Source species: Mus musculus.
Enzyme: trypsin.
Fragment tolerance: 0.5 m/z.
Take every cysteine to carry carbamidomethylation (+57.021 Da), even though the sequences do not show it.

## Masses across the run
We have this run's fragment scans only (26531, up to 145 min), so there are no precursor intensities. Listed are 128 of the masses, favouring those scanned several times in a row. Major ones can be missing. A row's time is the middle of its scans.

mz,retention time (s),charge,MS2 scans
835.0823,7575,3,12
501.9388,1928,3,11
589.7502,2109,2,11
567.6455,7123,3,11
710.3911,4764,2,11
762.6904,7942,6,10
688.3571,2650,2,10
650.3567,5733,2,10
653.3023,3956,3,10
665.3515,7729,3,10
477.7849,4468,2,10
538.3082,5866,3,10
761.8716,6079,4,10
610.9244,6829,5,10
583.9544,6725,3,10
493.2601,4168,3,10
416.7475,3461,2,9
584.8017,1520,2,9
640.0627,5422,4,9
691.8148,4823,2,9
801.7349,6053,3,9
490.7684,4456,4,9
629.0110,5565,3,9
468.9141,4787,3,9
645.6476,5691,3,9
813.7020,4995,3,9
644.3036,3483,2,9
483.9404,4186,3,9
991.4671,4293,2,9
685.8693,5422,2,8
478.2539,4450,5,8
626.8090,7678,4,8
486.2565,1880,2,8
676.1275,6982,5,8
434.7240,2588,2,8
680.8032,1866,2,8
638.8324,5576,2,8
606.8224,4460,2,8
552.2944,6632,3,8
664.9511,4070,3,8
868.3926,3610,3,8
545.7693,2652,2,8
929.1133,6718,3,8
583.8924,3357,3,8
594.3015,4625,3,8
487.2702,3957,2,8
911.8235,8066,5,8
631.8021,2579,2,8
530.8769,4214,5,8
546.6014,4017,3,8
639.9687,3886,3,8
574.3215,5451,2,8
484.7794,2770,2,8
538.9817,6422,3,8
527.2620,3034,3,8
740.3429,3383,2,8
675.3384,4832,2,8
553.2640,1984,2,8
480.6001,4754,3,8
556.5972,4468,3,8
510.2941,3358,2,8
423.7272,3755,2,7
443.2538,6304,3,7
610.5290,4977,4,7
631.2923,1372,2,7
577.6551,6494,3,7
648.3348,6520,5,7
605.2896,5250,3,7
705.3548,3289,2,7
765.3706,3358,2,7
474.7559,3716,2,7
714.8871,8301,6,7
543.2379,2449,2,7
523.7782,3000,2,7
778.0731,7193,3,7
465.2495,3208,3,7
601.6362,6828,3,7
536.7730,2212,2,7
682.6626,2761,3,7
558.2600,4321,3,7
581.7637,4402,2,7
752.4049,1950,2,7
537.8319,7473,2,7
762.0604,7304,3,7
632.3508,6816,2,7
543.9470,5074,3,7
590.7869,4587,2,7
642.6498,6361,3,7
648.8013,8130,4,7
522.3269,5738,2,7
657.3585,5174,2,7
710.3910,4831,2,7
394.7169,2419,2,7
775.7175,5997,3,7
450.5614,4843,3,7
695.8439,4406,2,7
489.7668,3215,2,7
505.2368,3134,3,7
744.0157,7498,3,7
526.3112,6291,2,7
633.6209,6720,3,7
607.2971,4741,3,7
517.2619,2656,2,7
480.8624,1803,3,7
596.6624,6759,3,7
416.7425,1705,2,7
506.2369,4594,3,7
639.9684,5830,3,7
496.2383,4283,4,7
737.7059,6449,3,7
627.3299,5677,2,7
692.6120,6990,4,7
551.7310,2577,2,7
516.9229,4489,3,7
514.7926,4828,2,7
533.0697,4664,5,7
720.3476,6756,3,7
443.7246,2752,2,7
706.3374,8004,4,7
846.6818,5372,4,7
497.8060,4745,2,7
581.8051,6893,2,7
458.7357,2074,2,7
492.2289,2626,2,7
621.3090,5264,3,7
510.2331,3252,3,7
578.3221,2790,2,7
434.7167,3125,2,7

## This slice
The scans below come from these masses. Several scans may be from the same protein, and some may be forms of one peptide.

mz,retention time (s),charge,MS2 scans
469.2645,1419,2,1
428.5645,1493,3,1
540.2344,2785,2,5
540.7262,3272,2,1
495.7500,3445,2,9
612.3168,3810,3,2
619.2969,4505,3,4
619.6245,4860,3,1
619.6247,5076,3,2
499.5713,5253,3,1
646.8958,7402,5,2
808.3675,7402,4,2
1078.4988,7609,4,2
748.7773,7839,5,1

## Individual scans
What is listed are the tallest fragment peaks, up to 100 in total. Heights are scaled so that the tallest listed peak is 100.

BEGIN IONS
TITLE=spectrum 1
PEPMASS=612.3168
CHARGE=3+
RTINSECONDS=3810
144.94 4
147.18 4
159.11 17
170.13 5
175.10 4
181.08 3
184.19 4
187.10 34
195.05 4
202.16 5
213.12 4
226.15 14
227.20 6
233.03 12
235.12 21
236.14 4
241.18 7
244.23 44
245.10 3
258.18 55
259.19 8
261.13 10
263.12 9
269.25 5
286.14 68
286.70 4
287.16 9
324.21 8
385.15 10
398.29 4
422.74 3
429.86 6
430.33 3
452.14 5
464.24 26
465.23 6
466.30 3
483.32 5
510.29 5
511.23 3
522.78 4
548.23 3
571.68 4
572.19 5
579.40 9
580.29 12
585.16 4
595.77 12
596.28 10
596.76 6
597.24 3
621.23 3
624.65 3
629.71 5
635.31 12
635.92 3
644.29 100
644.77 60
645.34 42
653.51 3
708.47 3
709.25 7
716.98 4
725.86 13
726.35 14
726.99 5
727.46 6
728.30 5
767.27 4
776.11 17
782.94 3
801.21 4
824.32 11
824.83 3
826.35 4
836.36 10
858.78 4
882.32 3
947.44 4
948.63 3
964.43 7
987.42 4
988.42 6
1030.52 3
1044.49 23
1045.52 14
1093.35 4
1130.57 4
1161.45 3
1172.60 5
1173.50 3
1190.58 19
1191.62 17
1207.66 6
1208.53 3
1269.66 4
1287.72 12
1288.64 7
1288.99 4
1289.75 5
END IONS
Assignment: VWVYPPEKKEN(deam)GYPK
How sure: good
Protein: Hemopexin (Hpx, Q91X72)
Peak labels: 644.29 -> y(11)++ | 286.14 -> b(2) | 258.18 -> a(2) | 244.23 -> y(2) | 464.24 -> y(4) | 1190.58 -> y(10) | 159.11 -> immonium W | 1191.62 -> y(10) 13C | 226.15 -> y(2)-H2O | 726.35 -> y(12)++ | 635.31 -> y(11)-H2O++ | 595.77 -> y(10)++ | 1287.72 -> y(11) | 385.15 -> b(3) | 836.36 -> y(7) | 579.40 -> y(5) or y(14)+++ | 1288.64 -> y(11) 13C | 964.43 -> y(8) | 465.23 -> y(4) 13C | 1172.60 -> y(10)-H2O | 147.18 -> y(1) | 1269.66 -> y(11)-H2O | 548.23 -> b(4) | 1173.50 -> y(10)-H2O 13C

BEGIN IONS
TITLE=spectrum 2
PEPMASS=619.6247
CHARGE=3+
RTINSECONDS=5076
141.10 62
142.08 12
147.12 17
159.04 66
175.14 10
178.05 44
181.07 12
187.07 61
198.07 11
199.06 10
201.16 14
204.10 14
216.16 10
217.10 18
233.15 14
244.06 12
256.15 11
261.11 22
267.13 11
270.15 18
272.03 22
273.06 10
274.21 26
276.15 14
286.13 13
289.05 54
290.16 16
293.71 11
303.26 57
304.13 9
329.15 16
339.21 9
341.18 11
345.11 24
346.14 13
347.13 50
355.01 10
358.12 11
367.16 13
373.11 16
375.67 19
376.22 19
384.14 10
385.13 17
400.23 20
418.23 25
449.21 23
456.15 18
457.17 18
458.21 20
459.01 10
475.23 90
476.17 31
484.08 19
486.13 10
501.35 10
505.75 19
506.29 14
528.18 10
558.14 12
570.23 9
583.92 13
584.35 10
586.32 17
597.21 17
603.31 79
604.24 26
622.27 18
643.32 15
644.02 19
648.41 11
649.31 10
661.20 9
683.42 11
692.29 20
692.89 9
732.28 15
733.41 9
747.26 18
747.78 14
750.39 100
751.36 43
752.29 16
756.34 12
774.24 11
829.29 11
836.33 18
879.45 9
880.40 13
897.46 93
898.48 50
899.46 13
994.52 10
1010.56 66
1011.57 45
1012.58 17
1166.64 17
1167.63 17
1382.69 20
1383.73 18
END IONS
Assignment: GECQSEGVLFFQGN(deam)RK
How sure: good
Protein: Hemopexin (Hpx, Q91X72)
Peak labels: 750.39 -> y(6) | 897.46 -> y(7) | 475.23 -> y(4) | 603.31 -> y(5) | 1010.56 -> y(8) | 159.04 -> a(2) | 187.07 -> b(2) | 303.26 -> y(2) | 898.48 -> y(7) 13C | 347.13 -> b(3) | 1011.57 -> y(8) 13C | 751.36 -> y(6) 13C | 476.17 -> y(4) 13C | 604.24 -> y(5) 13C | 418.23 -> y(3) | 449.21 -> y(7)++ | 458.21 -> y(4)-NH3 or b(4)-NH3 | 692.29 -> b(12)++ or y(12)++ | 1382.69 -> y(12) or b(12) | 400.23 -> y(3)-H2O | 505.75 -> y(8)++ | 375.67 -> y(6)++ | 457.17 -> b(4)-H2O or y(4)-H2O | 147.12 -> y(1) | 1166.64 -> y(10) | 586.32 -> y(5)-NH3 | 583.92 -> y(10)++ | 880.40 -> y(7)-NH3 | 756.34 -> y(13)++ | 829.29 -> b(8)-H2O | 648.41 -> y(11)++ | 879.45 -> y(7)-H2O

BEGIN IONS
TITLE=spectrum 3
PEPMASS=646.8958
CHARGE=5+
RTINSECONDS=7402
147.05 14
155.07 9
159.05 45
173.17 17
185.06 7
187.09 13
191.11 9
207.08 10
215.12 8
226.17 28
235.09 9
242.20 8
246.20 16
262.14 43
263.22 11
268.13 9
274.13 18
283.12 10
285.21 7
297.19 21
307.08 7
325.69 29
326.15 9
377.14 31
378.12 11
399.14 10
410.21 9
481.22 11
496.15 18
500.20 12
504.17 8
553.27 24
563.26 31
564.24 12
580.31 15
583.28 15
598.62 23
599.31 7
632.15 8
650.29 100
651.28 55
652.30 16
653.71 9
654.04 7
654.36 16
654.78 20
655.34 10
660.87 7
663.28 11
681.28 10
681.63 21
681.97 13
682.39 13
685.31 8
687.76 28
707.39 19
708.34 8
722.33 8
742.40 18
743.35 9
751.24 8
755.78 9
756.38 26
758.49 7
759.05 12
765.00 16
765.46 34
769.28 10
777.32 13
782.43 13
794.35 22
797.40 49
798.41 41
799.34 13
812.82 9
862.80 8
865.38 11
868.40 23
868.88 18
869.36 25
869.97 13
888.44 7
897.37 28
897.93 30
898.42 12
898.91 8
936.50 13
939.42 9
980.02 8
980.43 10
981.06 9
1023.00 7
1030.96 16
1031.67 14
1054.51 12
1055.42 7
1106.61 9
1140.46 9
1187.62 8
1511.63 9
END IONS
Assignment: DGWHSWPIAHHWPQGPSTVDAAFSWDDK
How sure: firm
Protein: Hemopexin (Hpx, Q91X72)
Peak labels: 650.29 -> y(5) | 651.28 -> y(5) 13C | 797.40 -> y(6) | 159.05 -> immonium W | 262.14 -> y(2) | 563.26 -> y(4) | 377.14 -> y(3) | 325.69 -> y(5)++ | 897.37 -> b(15)++ | 868.40 -> y(7) | 496.15 -> b(4) | 868.88 -> b(14)++ | 173.17 -> b(2) | 583.28 -> b(5) | 147.05 -> y(1) | 936.50 -> b(16)-H2O++ | 564.24 -> y(4) 13C | 1054.51 -> y(9) | 378.12 -> y(3) 13C | 769.28 -> b(6) | 939.42 -> y(8) | 155.07 -> b(2)-H2O | 755.78 -> b(12)++ | 980.02 -> b(17)-H2O++ | 632.15 -> y(5)-H2O | 1187.62 -> b(10) | 1055.42 -> y(9) 13C

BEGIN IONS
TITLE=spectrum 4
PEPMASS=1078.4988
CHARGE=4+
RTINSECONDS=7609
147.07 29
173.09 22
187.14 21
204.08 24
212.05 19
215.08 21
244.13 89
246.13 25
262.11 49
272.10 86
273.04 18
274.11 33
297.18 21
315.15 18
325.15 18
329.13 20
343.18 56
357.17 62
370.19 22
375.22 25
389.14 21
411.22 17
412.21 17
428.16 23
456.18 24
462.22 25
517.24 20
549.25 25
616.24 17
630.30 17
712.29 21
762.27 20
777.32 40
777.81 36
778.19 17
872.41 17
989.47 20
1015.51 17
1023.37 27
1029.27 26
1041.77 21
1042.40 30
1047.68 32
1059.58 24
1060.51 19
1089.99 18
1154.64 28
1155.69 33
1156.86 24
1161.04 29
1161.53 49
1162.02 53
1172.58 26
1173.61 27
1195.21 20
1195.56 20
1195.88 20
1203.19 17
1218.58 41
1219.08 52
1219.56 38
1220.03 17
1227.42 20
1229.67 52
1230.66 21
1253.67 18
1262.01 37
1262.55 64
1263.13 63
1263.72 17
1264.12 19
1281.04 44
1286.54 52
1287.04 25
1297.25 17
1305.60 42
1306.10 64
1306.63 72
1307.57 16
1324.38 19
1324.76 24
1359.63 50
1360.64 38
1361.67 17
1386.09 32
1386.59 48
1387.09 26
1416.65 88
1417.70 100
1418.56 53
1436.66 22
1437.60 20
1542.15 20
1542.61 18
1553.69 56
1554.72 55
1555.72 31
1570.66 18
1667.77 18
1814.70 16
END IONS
Assignment: VDGALCLDKSLGPNTCSSNGSSLYFIHGPN(deam)LYCYSSIDK
How sure: fair
Other contenders: VDGALCLDKSLGPNTCSSN(deam)GSSLYFIHGPNLYCYSSIDK [speculative]
Localization is not certain.
Protein: Hemopexin (Hpx, Q91X72)
Peak labels, assuming the first: 1417.70 -> y(12) | 244.13 -> a(3) | 272.10 -> b(3) | 1262.55 -> y(22)++ | 343.18 -> b(4) | 1554.72 -> y(13) | 1162.02 -> y(20)++ | 1418.56 -> y(12) 13C | 1229.67 -> b(12) | 262.11 -> y(2) | 1305.60 -> y(23)++ | 1218.58 -> y(21)++ | 1360.64 -> y(11) | 1386.09 -> y(24)++ | 1555.72 -> y(13) 13C | 147.07 -> y(1) | 1154.64 -> b(11)-H2O | 1172.58 -> b(11) | 549.25 -> y(5) | 375.22 -> y(3) | 462.22 -> y(4) | 1059.58 -> b(10) | 456.18 -> b(5) | 187.14 -> a(2) | 215.08 -> b(2) | 712.29 -> y(6) | 1230.66 -> b(12) 13C | 1542.15 -> y(27)++ | 989.47 -> y(16)++ | 1060.51 -> b(10) 13C | 315.15 -> a(4) | 325.15 -> b(4)-H2O | 1667.77 -> y(14) | 1570.66 -> y(28)++ | 616.24 -> b(6) | 872.41 -> y(7) | 1361.67 -> y(11) 13C

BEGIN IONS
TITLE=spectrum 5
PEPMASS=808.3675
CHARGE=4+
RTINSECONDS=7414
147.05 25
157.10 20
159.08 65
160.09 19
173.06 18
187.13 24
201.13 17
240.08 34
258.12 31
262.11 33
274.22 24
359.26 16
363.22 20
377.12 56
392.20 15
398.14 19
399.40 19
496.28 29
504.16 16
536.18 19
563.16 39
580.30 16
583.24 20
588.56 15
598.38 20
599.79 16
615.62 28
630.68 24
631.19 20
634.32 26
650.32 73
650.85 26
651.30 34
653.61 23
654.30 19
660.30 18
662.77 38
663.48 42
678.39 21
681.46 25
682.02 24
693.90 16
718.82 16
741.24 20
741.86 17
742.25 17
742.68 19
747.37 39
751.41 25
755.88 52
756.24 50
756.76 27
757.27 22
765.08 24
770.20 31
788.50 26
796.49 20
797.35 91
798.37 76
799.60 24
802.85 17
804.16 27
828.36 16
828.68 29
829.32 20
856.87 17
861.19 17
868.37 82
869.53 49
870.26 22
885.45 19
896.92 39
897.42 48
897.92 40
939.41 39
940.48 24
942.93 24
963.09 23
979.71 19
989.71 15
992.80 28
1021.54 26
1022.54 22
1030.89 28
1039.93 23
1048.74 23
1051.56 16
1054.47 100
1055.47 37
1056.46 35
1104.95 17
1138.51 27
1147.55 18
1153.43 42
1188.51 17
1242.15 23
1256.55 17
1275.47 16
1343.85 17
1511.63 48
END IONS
Same neutral mass as scan 3, at another charge and at about the same time. The peaks in common include scan 3's y(2), y(3), y(4), y(5), y(6), y(7), y(8) and y(9).
Assignment: DGWHSWPIAHHWPQGPSTVDAAFSWDDK
How sure: firm
Protein: Hemopexin (Hpx, Q91X72)
Peak labels: 1054.47 -> y(9) | 797.35 -> y(6) | 868.37 -> y(7) | 650.32 -> y(5) | 159.08 -> immonium W | 377.12 -> y(3) | 755.88 -> b(12)++ | 869.53 -> y(7) 13C | 1153.43 -> y(10) | 896.92 -> b(15)++ | 563.16 -> y(4) | 939.41 -> y(8) | 662.77 -> b(11)++ | 1055.47 -> y(9) 13C | 262.11 -> y(2) | 496.28 -> b(4) | 147.05 -> y(1) | 940.48 -> y(8) 13C | 1039.93 -> b(18)++ | 583.24 -> b(5) | 399.40 -> y(6)++ | 173.06 -> b(2) | 861.19 -> y(16)++ or b(23)+++

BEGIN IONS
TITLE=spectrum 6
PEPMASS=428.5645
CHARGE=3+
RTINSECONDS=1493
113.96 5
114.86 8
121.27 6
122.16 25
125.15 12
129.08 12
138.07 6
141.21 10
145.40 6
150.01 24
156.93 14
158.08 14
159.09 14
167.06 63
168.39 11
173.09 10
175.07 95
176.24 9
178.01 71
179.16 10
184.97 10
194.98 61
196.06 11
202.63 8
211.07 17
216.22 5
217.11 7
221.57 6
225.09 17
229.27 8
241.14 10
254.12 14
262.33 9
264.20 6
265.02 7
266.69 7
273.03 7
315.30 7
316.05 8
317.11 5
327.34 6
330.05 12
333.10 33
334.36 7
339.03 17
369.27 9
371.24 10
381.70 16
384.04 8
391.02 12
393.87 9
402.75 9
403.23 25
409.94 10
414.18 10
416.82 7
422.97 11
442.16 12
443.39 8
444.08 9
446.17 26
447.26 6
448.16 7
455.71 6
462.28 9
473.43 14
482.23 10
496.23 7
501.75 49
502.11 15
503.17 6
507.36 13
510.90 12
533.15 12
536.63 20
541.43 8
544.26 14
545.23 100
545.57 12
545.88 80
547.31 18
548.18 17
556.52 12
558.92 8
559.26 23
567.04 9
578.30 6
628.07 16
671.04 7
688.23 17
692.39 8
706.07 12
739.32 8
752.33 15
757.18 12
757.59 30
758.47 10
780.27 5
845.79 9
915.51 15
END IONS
Assignment: GHSGTRELISAR
How sure: firm
Protein: Hemopexin (Hpx, Q91X72)
Peak labels: 545.23 -> y(10)++ | 175.07 -> y(1) | 167.06 -> a(2) or y(3)++ | 194.98 -> b(2) | 501.75 -> y(9)++ | 333.10 -> y(3) | 446.17 -> y(4) | 559.26 -> y(5) | 339.03 -> b(4) | 688.23 -> y(6) | 473.43 -> y(8)++ | 447.26 -> y(4) 13C

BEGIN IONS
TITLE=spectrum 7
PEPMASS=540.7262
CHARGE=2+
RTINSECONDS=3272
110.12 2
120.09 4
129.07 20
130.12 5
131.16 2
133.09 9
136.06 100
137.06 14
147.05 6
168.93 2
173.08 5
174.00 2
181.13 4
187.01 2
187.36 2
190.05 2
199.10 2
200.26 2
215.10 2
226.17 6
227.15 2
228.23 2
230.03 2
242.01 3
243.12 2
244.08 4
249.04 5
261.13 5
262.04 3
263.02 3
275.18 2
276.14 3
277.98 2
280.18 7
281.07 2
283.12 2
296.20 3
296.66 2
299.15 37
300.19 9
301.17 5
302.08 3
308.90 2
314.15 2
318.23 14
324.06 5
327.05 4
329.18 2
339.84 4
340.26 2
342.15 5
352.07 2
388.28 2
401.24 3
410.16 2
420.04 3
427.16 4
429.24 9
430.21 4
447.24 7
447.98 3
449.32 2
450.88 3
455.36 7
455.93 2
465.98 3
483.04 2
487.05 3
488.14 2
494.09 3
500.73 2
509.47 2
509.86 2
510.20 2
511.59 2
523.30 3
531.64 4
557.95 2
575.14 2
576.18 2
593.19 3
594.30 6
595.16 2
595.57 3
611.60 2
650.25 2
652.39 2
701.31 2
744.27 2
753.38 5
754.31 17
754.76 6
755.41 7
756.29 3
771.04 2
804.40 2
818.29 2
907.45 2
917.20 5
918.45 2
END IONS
Assignment: YYCFQ(deam)GNK
How sure: good
Protein: Hemopexin (Hpx, Q91X72)
Peak labels: 299.15 -> a(2) | 129.07 -> y(1)-H2O | 754.31 -> y(6) | 318.23 -> y(3) | 429.24 -> y(4)-H2O | 447.24 -> y(4) | 147.05 -> y(1) | 594.30 -> y(5) | 261.13 -> y(2) | 120.09 -> immonium F | 327.05 -> b(2) | 595.16 -> y(5) 13C

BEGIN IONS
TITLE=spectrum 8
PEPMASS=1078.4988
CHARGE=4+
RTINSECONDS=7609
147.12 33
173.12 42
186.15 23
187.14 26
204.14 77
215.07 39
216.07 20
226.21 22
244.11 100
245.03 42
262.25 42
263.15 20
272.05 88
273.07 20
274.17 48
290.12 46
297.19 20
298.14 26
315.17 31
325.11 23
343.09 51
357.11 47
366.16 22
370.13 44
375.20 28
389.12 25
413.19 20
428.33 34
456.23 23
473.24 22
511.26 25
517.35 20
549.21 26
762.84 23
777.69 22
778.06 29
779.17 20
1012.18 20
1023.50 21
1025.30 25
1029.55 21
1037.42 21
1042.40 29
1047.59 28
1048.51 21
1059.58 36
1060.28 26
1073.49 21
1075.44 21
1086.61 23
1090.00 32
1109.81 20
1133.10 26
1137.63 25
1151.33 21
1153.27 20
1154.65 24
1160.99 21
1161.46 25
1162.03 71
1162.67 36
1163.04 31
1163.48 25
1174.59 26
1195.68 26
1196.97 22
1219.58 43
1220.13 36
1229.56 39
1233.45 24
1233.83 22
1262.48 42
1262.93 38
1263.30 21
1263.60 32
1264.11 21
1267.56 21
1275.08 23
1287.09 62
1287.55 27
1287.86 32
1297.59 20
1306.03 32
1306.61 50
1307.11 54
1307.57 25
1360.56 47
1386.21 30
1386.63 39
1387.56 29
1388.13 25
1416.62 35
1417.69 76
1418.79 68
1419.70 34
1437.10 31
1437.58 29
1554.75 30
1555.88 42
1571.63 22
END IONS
Assignment: VDGALCLDKSLGPNTCSSNGSSLYFIHGPN(deam)LYCYSSIDK
How sure: good
Protein: Hemopexin (Hpx, Q91X72)
Peak labels: 244.11 -> a(3) | 272.05 -> b(3) | 1417.69 -> y(12) | 1162.03 -> y(20)++ | 1418.79 -> y(12) 13C | 343.09 -> b(4) | 1360.56 -> y(11) | 1262.48 -> y(22)++ | 262.25 -> y(2) | 1229.56 -> b(12) | 215.07 -> b(2) | 1059.58 -> b(10) | 147.12 -> y(1) | 1306.03 -> y(23)++ | 1554.75 -> y(13) | 1042.40 -> b(10)-NH3 | 375.20 -> y(3) | 549.21 -> y(5) | 1133.10 -> y(19)++ | 187.14 -> a(2) | 456.23 -> b(5) | 325.11 -> b(4)-H2O

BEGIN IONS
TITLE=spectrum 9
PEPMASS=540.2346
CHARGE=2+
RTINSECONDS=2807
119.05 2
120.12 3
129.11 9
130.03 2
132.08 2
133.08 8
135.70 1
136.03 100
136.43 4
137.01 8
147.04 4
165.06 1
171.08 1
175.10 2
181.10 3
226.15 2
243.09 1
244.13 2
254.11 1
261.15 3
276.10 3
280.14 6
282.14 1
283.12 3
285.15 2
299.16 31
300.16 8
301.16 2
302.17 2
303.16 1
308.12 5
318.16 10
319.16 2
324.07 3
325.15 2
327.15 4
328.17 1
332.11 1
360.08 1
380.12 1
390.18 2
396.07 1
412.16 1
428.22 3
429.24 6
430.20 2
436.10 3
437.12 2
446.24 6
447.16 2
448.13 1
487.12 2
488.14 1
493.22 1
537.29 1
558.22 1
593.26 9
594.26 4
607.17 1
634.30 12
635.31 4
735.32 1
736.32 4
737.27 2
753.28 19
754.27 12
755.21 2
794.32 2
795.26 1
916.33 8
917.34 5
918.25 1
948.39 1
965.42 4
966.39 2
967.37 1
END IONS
Relative to scan 7, this peptide measures about 0.98 Da lighter. Shared peaks include scan 7's b(2), y(1), y(2) and y(3).
Assignment: YYCFQGNK
How sure: firm
Protein: Hemopexin (Hpx, Q91X72)
Peak labels: 299.16 -> a(2) | 753.28 -> y(6) | 634.30 -> b(4) | 754.27 -> y(6) 13C | 318.16 -> y(3) | 593.26 -> y(5) | 129.11 -> y(1)-H2O | 446.24 -> y(4) | 429.24 -> y(4)-NH3 | 327.15 -> b(2) | 147.04 -> y(1) | 736.32 -> y(6)-NH3 | 594.26 -> y(5) 13C | 635.31 -> b(4) 13C | 428.22 -> y(4)-H2O | 120.12 -> immonium F | 261.15 -> y(2) | 430.20 -> y(4)-NH3 13C | 447.16 -> y(4) 13C | 737.27 -> y(6)-NH3 13C

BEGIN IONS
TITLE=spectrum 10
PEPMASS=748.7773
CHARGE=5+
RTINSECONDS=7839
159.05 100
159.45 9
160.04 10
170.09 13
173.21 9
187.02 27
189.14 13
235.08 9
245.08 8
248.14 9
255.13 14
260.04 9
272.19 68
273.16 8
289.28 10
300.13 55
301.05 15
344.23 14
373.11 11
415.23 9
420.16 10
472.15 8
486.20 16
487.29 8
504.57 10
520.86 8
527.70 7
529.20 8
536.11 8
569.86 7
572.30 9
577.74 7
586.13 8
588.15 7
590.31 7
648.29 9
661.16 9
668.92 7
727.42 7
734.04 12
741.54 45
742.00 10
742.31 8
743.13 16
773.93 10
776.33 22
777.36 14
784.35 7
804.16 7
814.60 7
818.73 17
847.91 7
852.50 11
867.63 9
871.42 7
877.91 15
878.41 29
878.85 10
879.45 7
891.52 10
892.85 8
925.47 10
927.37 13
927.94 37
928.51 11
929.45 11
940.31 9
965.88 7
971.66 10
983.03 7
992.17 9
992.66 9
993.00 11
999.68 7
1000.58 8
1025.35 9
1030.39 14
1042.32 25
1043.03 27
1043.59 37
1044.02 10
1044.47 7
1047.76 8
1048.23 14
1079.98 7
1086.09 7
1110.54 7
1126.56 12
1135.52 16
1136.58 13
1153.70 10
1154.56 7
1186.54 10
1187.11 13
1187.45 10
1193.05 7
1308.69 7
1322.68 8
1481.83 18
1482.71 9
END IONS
Assignment: LWWLDLKSGAQATWTEVSWPHEKVDGALCLDK
How sure: firm
Protein: Hemopexin (Hpx, Q91X72)
Peak labels: 159.05 -> immonium W | 272.19 -> a(2) | 300.13 -> b(2) | 741.54 -> y(13)++ | 927.94 -> y(16)++ | 776.33 -> y(7) | 1481.83 -> y(13) | 486.20 -> b(3) | 1135.52 -> y(19)++ | 877.91 -> y(15)++ | 777.36 -> y(7) 13C | 891.52 -> y(8) | 1186.54 -> y(20)++ | 648.29 -> y(5) | 992.17 -> y(17)++ | 245.08 -> y(2)-NH3

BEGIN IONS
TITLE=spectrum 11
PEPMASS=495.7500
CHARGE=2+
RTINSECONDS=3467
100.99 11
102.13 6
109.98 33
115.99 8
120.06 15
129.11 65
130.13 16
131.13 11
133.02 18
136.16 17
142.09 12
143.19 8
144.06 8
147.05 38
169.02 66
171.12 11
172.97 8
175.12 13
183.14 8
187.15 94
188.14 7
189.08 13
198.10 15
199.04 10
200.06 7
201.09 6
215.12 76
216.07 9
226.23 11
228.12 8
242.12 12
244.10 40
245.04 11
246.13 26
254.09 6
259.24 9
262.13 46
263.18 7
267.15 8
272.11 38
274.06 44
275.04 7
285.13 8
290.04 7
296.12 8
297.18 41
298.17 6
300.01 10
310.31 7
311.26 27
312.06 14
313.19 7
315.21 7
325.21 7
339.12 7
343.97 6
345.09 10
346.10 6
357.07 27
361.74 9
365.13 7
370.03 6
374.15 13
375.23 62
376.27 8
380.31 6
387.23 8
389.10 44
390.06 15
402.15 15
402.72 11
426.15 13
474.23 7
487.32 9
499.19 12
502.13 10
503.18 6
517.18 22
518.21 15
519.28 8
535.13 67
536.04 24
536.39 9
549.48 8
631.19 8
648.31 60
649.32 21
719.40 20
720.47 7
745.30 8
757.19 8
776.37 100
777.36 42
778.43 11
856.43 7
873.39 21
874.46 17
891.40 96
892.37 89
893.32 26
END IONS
Relative to scan 10, the neutral mass is about 2749.36 Da lighter. The peaks in common include scan 10's y(5), y(7) and y(8).
Assignment: VDGALCLDK
How sure: firm
Protein: Hemopexin (Hpx, Q91X72)
Peak labels: 776.37 -> y(7) | 891.40 -> y(8) | 187.15 -> a(2) | 215.12 -> b(2) | 535.13 -> y(4) | 129.11 -> y(1)-H2O | 375.23 -> y(3) | 648.31 -> y(5) | 262.13 -> y(2) | 777.36 -> y(7) 13C | 244.10 -> a(3) | 147.05 -> y(1) | 272.11 -> b(3) | 536.04 -> y(4) 13C | 517.18 -> y(4)-H2O | 873.39 -> y(8)-H2O | 649.32 -> y(5) 13C | 719.40 -> y(6) | 376.27 -> y(3) 13C | 631.19 -> y(5)-NH3 | 325.21 -> b(4)-H2O | 720.47 -> y(6) 13C | 254.09 -> b(3)-H2O

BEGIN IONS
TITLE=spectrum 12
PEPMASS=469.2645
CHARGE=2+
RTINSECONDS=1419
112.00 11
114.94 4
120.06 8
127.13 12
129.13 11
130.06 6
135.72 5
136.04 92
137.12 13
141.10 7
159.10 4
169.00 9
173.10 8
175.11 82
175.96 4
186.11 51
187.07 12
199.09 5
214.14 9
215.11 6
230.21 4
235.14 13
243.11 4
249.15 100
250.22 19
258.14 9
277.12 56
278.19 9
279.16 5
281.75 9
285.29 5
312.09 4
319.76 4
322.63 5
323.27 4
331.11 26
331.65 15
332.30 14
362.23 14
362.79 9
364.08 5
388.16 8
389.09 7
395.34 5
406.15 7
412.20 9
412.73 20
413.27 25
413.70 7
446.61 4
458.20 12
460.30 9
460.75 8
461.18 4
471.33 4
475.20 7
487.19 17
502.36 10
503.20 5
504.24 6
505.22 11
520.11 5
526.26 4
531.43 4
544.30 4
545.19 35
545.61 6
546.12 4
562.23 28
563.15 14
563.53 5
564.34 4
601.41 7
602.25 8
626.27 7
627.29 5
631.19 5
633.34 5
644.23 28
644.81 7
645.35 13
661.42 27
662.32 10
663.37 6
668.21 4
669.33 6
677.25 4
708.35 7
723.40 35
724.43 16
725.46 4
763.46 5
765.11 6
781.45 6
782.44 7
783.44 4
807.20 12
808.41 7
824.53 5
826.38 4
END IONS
Assignment: LYVSSGRR
How sure: firm
Protein: Hemopexin (Hpx, Q91X72)
Peak labels: 249.15 -> a(2) | 136.04 -> immonium Y | 175.11 -> y(1) | 277.12 -> b(2) | 562.23 -> y(5) | 661.42 -> y(6) | 331.11 -> y(2) | 412.73 -> y(7)++ | 563.15 -> y(5) 13C | 458.20 -> y(4)-NH3 | 662.32 -> y(6) 13C | 460.30 -> prec-H2O++ | 281.75 -> y(5)++ | 388.16 -> y(3) | 475.20 -> y(4) | 824.53 -> y(7) | 763.46 -> b(7) | 544.30 -> y(5)-H2O

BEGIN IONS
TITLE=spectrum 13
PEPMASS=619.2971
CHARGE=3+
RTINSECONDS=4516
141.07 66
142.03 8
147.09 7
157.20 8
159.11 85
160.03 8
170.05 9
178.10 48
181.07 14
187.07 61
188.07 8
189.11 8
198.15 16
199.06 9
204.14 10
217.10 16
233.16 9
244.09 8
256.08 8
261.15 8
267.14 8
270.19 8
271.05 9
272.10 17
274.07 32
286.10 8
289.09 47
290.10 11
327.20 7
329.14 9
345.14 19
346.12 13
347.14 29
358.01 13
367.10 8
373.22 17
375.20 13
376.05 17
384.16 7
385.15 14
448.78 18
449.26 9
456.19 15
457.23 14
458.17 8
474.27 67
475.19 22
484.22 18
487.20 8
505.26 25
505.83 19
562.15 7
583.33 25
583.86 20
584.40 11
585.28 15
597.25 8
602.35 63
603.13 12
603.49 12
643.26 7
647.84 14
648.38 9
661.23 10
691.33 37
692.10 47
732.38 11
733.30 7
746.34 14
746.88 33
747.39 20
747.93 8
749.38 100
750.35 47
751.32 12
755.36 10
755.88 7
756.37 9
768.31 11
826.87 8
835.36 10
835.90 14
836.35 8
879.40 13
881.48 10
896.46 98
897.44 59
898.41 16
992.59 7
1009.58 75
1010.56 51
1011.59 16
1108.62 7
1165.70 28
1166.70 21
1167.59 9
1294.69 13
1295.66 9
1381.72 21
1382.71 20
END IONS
Relative to scan 2, the neutral mass is about 0.98 Da lighter. Recurring here: scan 2's b(2), b(3), y(1), y(7)++ and y(8)++.
Assignment: GECQSEGVLFFQGNRK
How sure: firm
Protein: Hemopexin (Hpx, Q91X72)
Peak labels: 749.38 -> y(6) | 896.46 -> y(7) | 159.11 -> a(2) | 1009.58 -> y(8) | 474.27 -> y(4) | 602.35 -> y(5) | 187.07 -> b(2) | 897.44 -> y(7) 13C | 1010.56 -> y(8) 13C | 692.10 -> b(12)++ | 750.35 -> y(6) 13C | 691.33 -> b(6) or y(12)++ | 347.14 -> b(3) | 1165.70 -> y(10) | 583.33 -> y(10)++ | 505.26 -> y(8)++ | 1166.70 -> y(10) 13C | 1381.72 -> y(12) | 448.78 -> y(7)++ | 647.84 -> y(11)++ | 835.90 -> y(14)++ | 1294.69 -> y(11) | 732.38 -> y(6)-NH3 | 768.31 -> b(14)-H2O++ | 755.36 -> y(13)++ | 1295.66 -> y(11) 13C | 329.14 -> b(3)-H2O | 562.15 -> b(5) | 147.09 -> y(1) | 992.59 -> y(8)-NH3 | 1108.62 -> y(9) | 733.30 -> y(6)-NH3 13C

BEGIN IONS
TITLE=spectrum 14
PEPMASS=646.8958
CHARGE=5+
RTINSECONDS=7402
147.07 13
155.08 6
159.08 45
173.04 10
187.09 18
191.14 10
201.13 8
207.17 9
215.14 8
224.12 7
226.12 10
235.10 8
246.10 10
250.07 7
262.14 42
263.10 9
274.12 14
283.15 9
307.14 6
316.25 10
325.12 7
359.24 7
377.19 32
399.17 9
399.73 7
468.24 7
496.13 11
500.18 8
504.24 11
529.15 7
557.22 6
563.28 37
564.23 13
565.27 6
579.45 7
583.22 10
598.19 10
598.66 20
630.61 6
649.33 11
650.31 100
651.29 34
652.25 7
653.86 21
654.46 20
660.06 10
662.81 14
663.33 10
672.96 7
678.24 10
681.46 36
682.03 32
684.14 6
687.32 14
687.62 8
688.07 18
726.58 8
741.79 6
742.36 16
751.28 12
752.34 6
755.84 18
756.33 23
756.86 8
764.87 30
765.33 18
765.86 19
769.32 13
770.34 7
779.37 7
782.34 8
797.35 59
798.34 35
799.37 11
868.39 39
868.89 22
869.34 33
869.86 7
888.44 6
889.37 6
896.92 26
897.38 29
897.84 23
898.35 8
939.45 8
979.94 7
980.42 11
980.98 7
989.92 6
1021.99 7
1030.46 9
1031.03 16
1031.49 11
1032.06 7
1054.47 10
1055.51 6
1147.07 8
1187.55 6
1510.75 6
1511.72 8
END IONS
The same precursor as scan 3 and at about the same time. Shared peaks include scan 3's y(2), y(3), y(4), y(5), y(6), y(7), y(8) and y(9).
Assignment: DGWHSWPIAHHWPQGPSTVDAAFSWDDK
How sure: firm
Protein: Hemopexin (Hpx, Q91X72)
Peak labels: 650.31 -> y(5) | 797.35 -> y(6) | 159.08 -> immonium W | 262.14 -> y(2) | 868.39 -> y(7) | 563.28 -> y(4) | 798.34 -> y(6) 13C | 651.29 -> y(5) 13C | 682.03 -> y(18)+++ | 377.19 -> y(3) | 764.87 -> b(20)+++ | 897.38 -> b(15)++ | 756.33 -> b(12)++ | 868.89 -> b(14)++ | 662.81 -> b(11)++ | 564.23 -> y(4) 13C | 769.32 -> b(6) | 147.07 -> y(1) | 751.28 -> b(6)-H2O | 496.13 -> b(4) | 1054.47 -> y(9) | 583.22 -> b(5) | 173.04 -> b(2) | 399.17 -> y(6)++ | 1030.46 -> b(18)-H2O++ | 939.45 -> y(8) | 726.58 -> b(19)+++ | 468.24 -> a(4) | 770.34 -> b(6) 13C | 979.94 -> b(17)-H2O++ | 779.37 -> y(6)-H2O | 155.08 -> b(2)-H2O | 1187.55 -> b(10) | 1510.75 -> b(12) | 1055.51 -> y(9) 13C | 752.34 -> b(6)-H2O 13C

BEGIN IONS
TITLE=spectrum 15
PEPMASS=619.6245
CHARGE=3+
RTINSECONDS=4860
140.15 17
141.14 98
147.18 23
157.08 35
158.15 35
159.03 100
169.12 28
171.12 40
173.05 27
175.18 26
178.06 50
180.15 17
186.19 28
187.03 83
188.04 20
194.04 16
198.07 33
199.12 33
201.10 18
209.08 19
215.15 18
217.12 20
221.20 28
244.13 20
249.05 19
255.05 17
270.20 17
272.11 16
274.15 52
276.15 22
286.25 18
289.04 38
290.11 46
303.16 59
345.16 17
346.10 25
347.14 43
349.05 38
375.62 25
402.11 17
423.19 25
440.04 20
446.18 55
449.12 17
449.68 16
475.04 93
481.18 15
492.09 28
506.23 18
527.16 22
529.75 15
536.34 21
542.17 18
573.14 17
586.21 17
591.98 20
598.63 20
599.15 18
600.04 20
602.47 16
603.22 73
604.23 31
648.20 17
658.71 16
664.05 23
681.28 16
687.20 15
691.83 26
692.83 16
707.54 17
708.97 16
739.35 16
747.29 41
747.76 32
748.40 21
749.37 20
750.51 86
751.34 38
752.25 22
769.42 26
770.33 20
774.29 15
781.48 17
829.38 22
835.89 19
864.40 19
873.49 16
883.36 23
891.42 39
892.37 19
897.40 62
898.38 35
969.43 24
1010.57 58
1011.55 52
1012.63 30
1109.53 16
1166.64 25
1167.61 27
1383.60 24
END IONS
Same precursor as scan 2, but 4 min earlier. Recurring here: scan 2's y(2), y(5), y(6), y(7), y(8), y(8)++, y(10) and y(11)++.
Assignment: GECQSEGVLFFQGN(deam)RK
How sure: firm
Protein: Hemopexin (Hpx, Q91X72)
Peak labels: 159.03 -> a(2) | 475.04 -> b(4) or y(4) | 750.51 -> y(6) | 187.03 -> b(2) | 603.22 -> y(5) | 897.40 -> y(7) | 303.16 -> y(2) | 1010.57 -> y(8) | 347.14 -> b(3) | 751.34 -> y(6) 13C | 898.38 -> y(7) 13C | 604.23 -> y(5) 13C | 691.83 -> y(12)++ or b(12)++ | 1166.64 -> y(10) | 147.18 -> y(1) | 835.89 -> y(14)++ | 506.23 -> y(8)++ | 586.21 -> y(5)-NH3 | 648.20 -> y(11)++ | 1109.53 -> y(9)

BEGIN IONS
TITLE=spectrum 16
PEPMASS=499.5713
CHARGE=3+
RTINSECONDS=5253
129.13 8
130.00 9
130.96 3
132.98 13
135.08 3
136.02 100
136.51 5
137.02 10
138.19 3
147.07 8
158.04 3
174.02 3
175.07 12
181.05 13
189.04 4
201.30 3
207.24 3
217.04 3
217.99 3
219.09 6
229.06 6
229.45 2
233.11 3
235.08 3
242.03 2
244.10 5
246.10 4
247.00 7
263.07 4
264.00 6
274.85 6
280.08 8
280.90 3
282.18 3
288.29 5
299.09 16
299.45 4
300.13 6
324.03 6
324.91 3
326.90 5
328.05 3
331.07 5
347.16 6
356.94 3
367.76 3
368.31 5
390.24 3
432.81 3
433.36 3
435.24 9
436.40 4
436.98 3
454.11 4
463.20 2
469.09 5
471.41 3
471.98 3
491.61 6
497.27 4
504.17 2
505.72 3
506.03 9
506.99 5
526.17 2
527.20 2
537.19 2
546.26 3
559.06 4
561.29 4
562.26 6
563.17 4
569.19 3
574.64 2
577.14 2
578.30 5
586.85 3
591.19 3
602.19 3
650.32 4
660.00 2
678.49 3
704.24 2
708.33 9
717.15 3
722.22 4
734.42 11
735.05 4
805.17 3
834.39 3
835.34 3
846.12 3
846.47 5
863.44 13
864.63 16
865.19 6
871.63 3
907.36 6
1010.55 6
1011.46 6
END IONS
Compared with scan 9, the neutral mass is about 417.24 Da heavier. Moved by the same mass: scan 9's y(2) to 678.49 (y(5) here), y(4) to 863.44 (y(7) here), y(5) to 1010.55 (y(8) here).
Assignment: YYCFQGN(deam)KFLR
How sure: fair
Other contenders: YYCFQ(deam)GNKFLR [speculative]
Localization is not certain.
Protein: Hemopexin (Hpx, Q91X72)
Peak labels, assuming the first: 136.02 -> immonium Y | 299.09 -> a(2) | 863.44 -> y(7) | 175.07 -> y(1) | 506.03 -> y(8)++ | 435.24 -> y(3) | 1010.55 -> y(8) | 678.49 -> y(5)

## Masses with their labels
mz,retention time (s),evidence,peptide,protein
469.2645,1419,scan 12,LYVSSGRR,Hpx
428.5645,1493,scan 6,GHSGTRELISAR,Hpx
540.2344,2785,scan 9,YYCFQGNK,Hpx
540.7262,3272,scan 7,YYCFQ(deam)GNK,Hpx
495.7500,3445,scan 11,VDGALCLDK,Hpx
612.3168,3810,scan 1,VWVYPPEKKEN(deam)GYPK,Hpx
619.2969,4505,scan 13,GECQSEGVLFFQGNRK,Hpx
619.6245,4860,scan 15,GECQSEGVLFFQGN(deam)RK,Hpx
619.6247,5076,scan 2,GECQSEGVLFFQGN(deam)RK,Hpx
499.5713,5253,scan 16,YYCFQGN(deam)KFLR (site uncertain),Hpx
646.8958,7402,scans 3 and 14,DGWHSWPIAHHWPQGPSTVDAAFSWDDK,Hpx
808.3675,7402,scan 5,DGWHSWPIAHHWPQGPSTVDAAFSWDDK,Hpx
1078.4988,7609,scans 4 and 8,VDGALCLDKSLGPNTCSSNGSSLYFIHGPN(deam)LYCYSSIDK,Hpx
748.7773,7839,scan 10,LWWLDLKSGAQATWTEVSWPHEKVDGALCLDK,Hpx

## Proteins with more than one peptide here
- Scans 1, 2, 3, 4, 5, 6, 7, 8, 9, 10, 11, 12, 13, 14, 15 and 16: 10 peptides of Hemopexin (Hpx, Q91X72). These scans cover residues 78-89, 115-129, 151-166, 197-207, 288-315 and 370-439 of its 460 residues.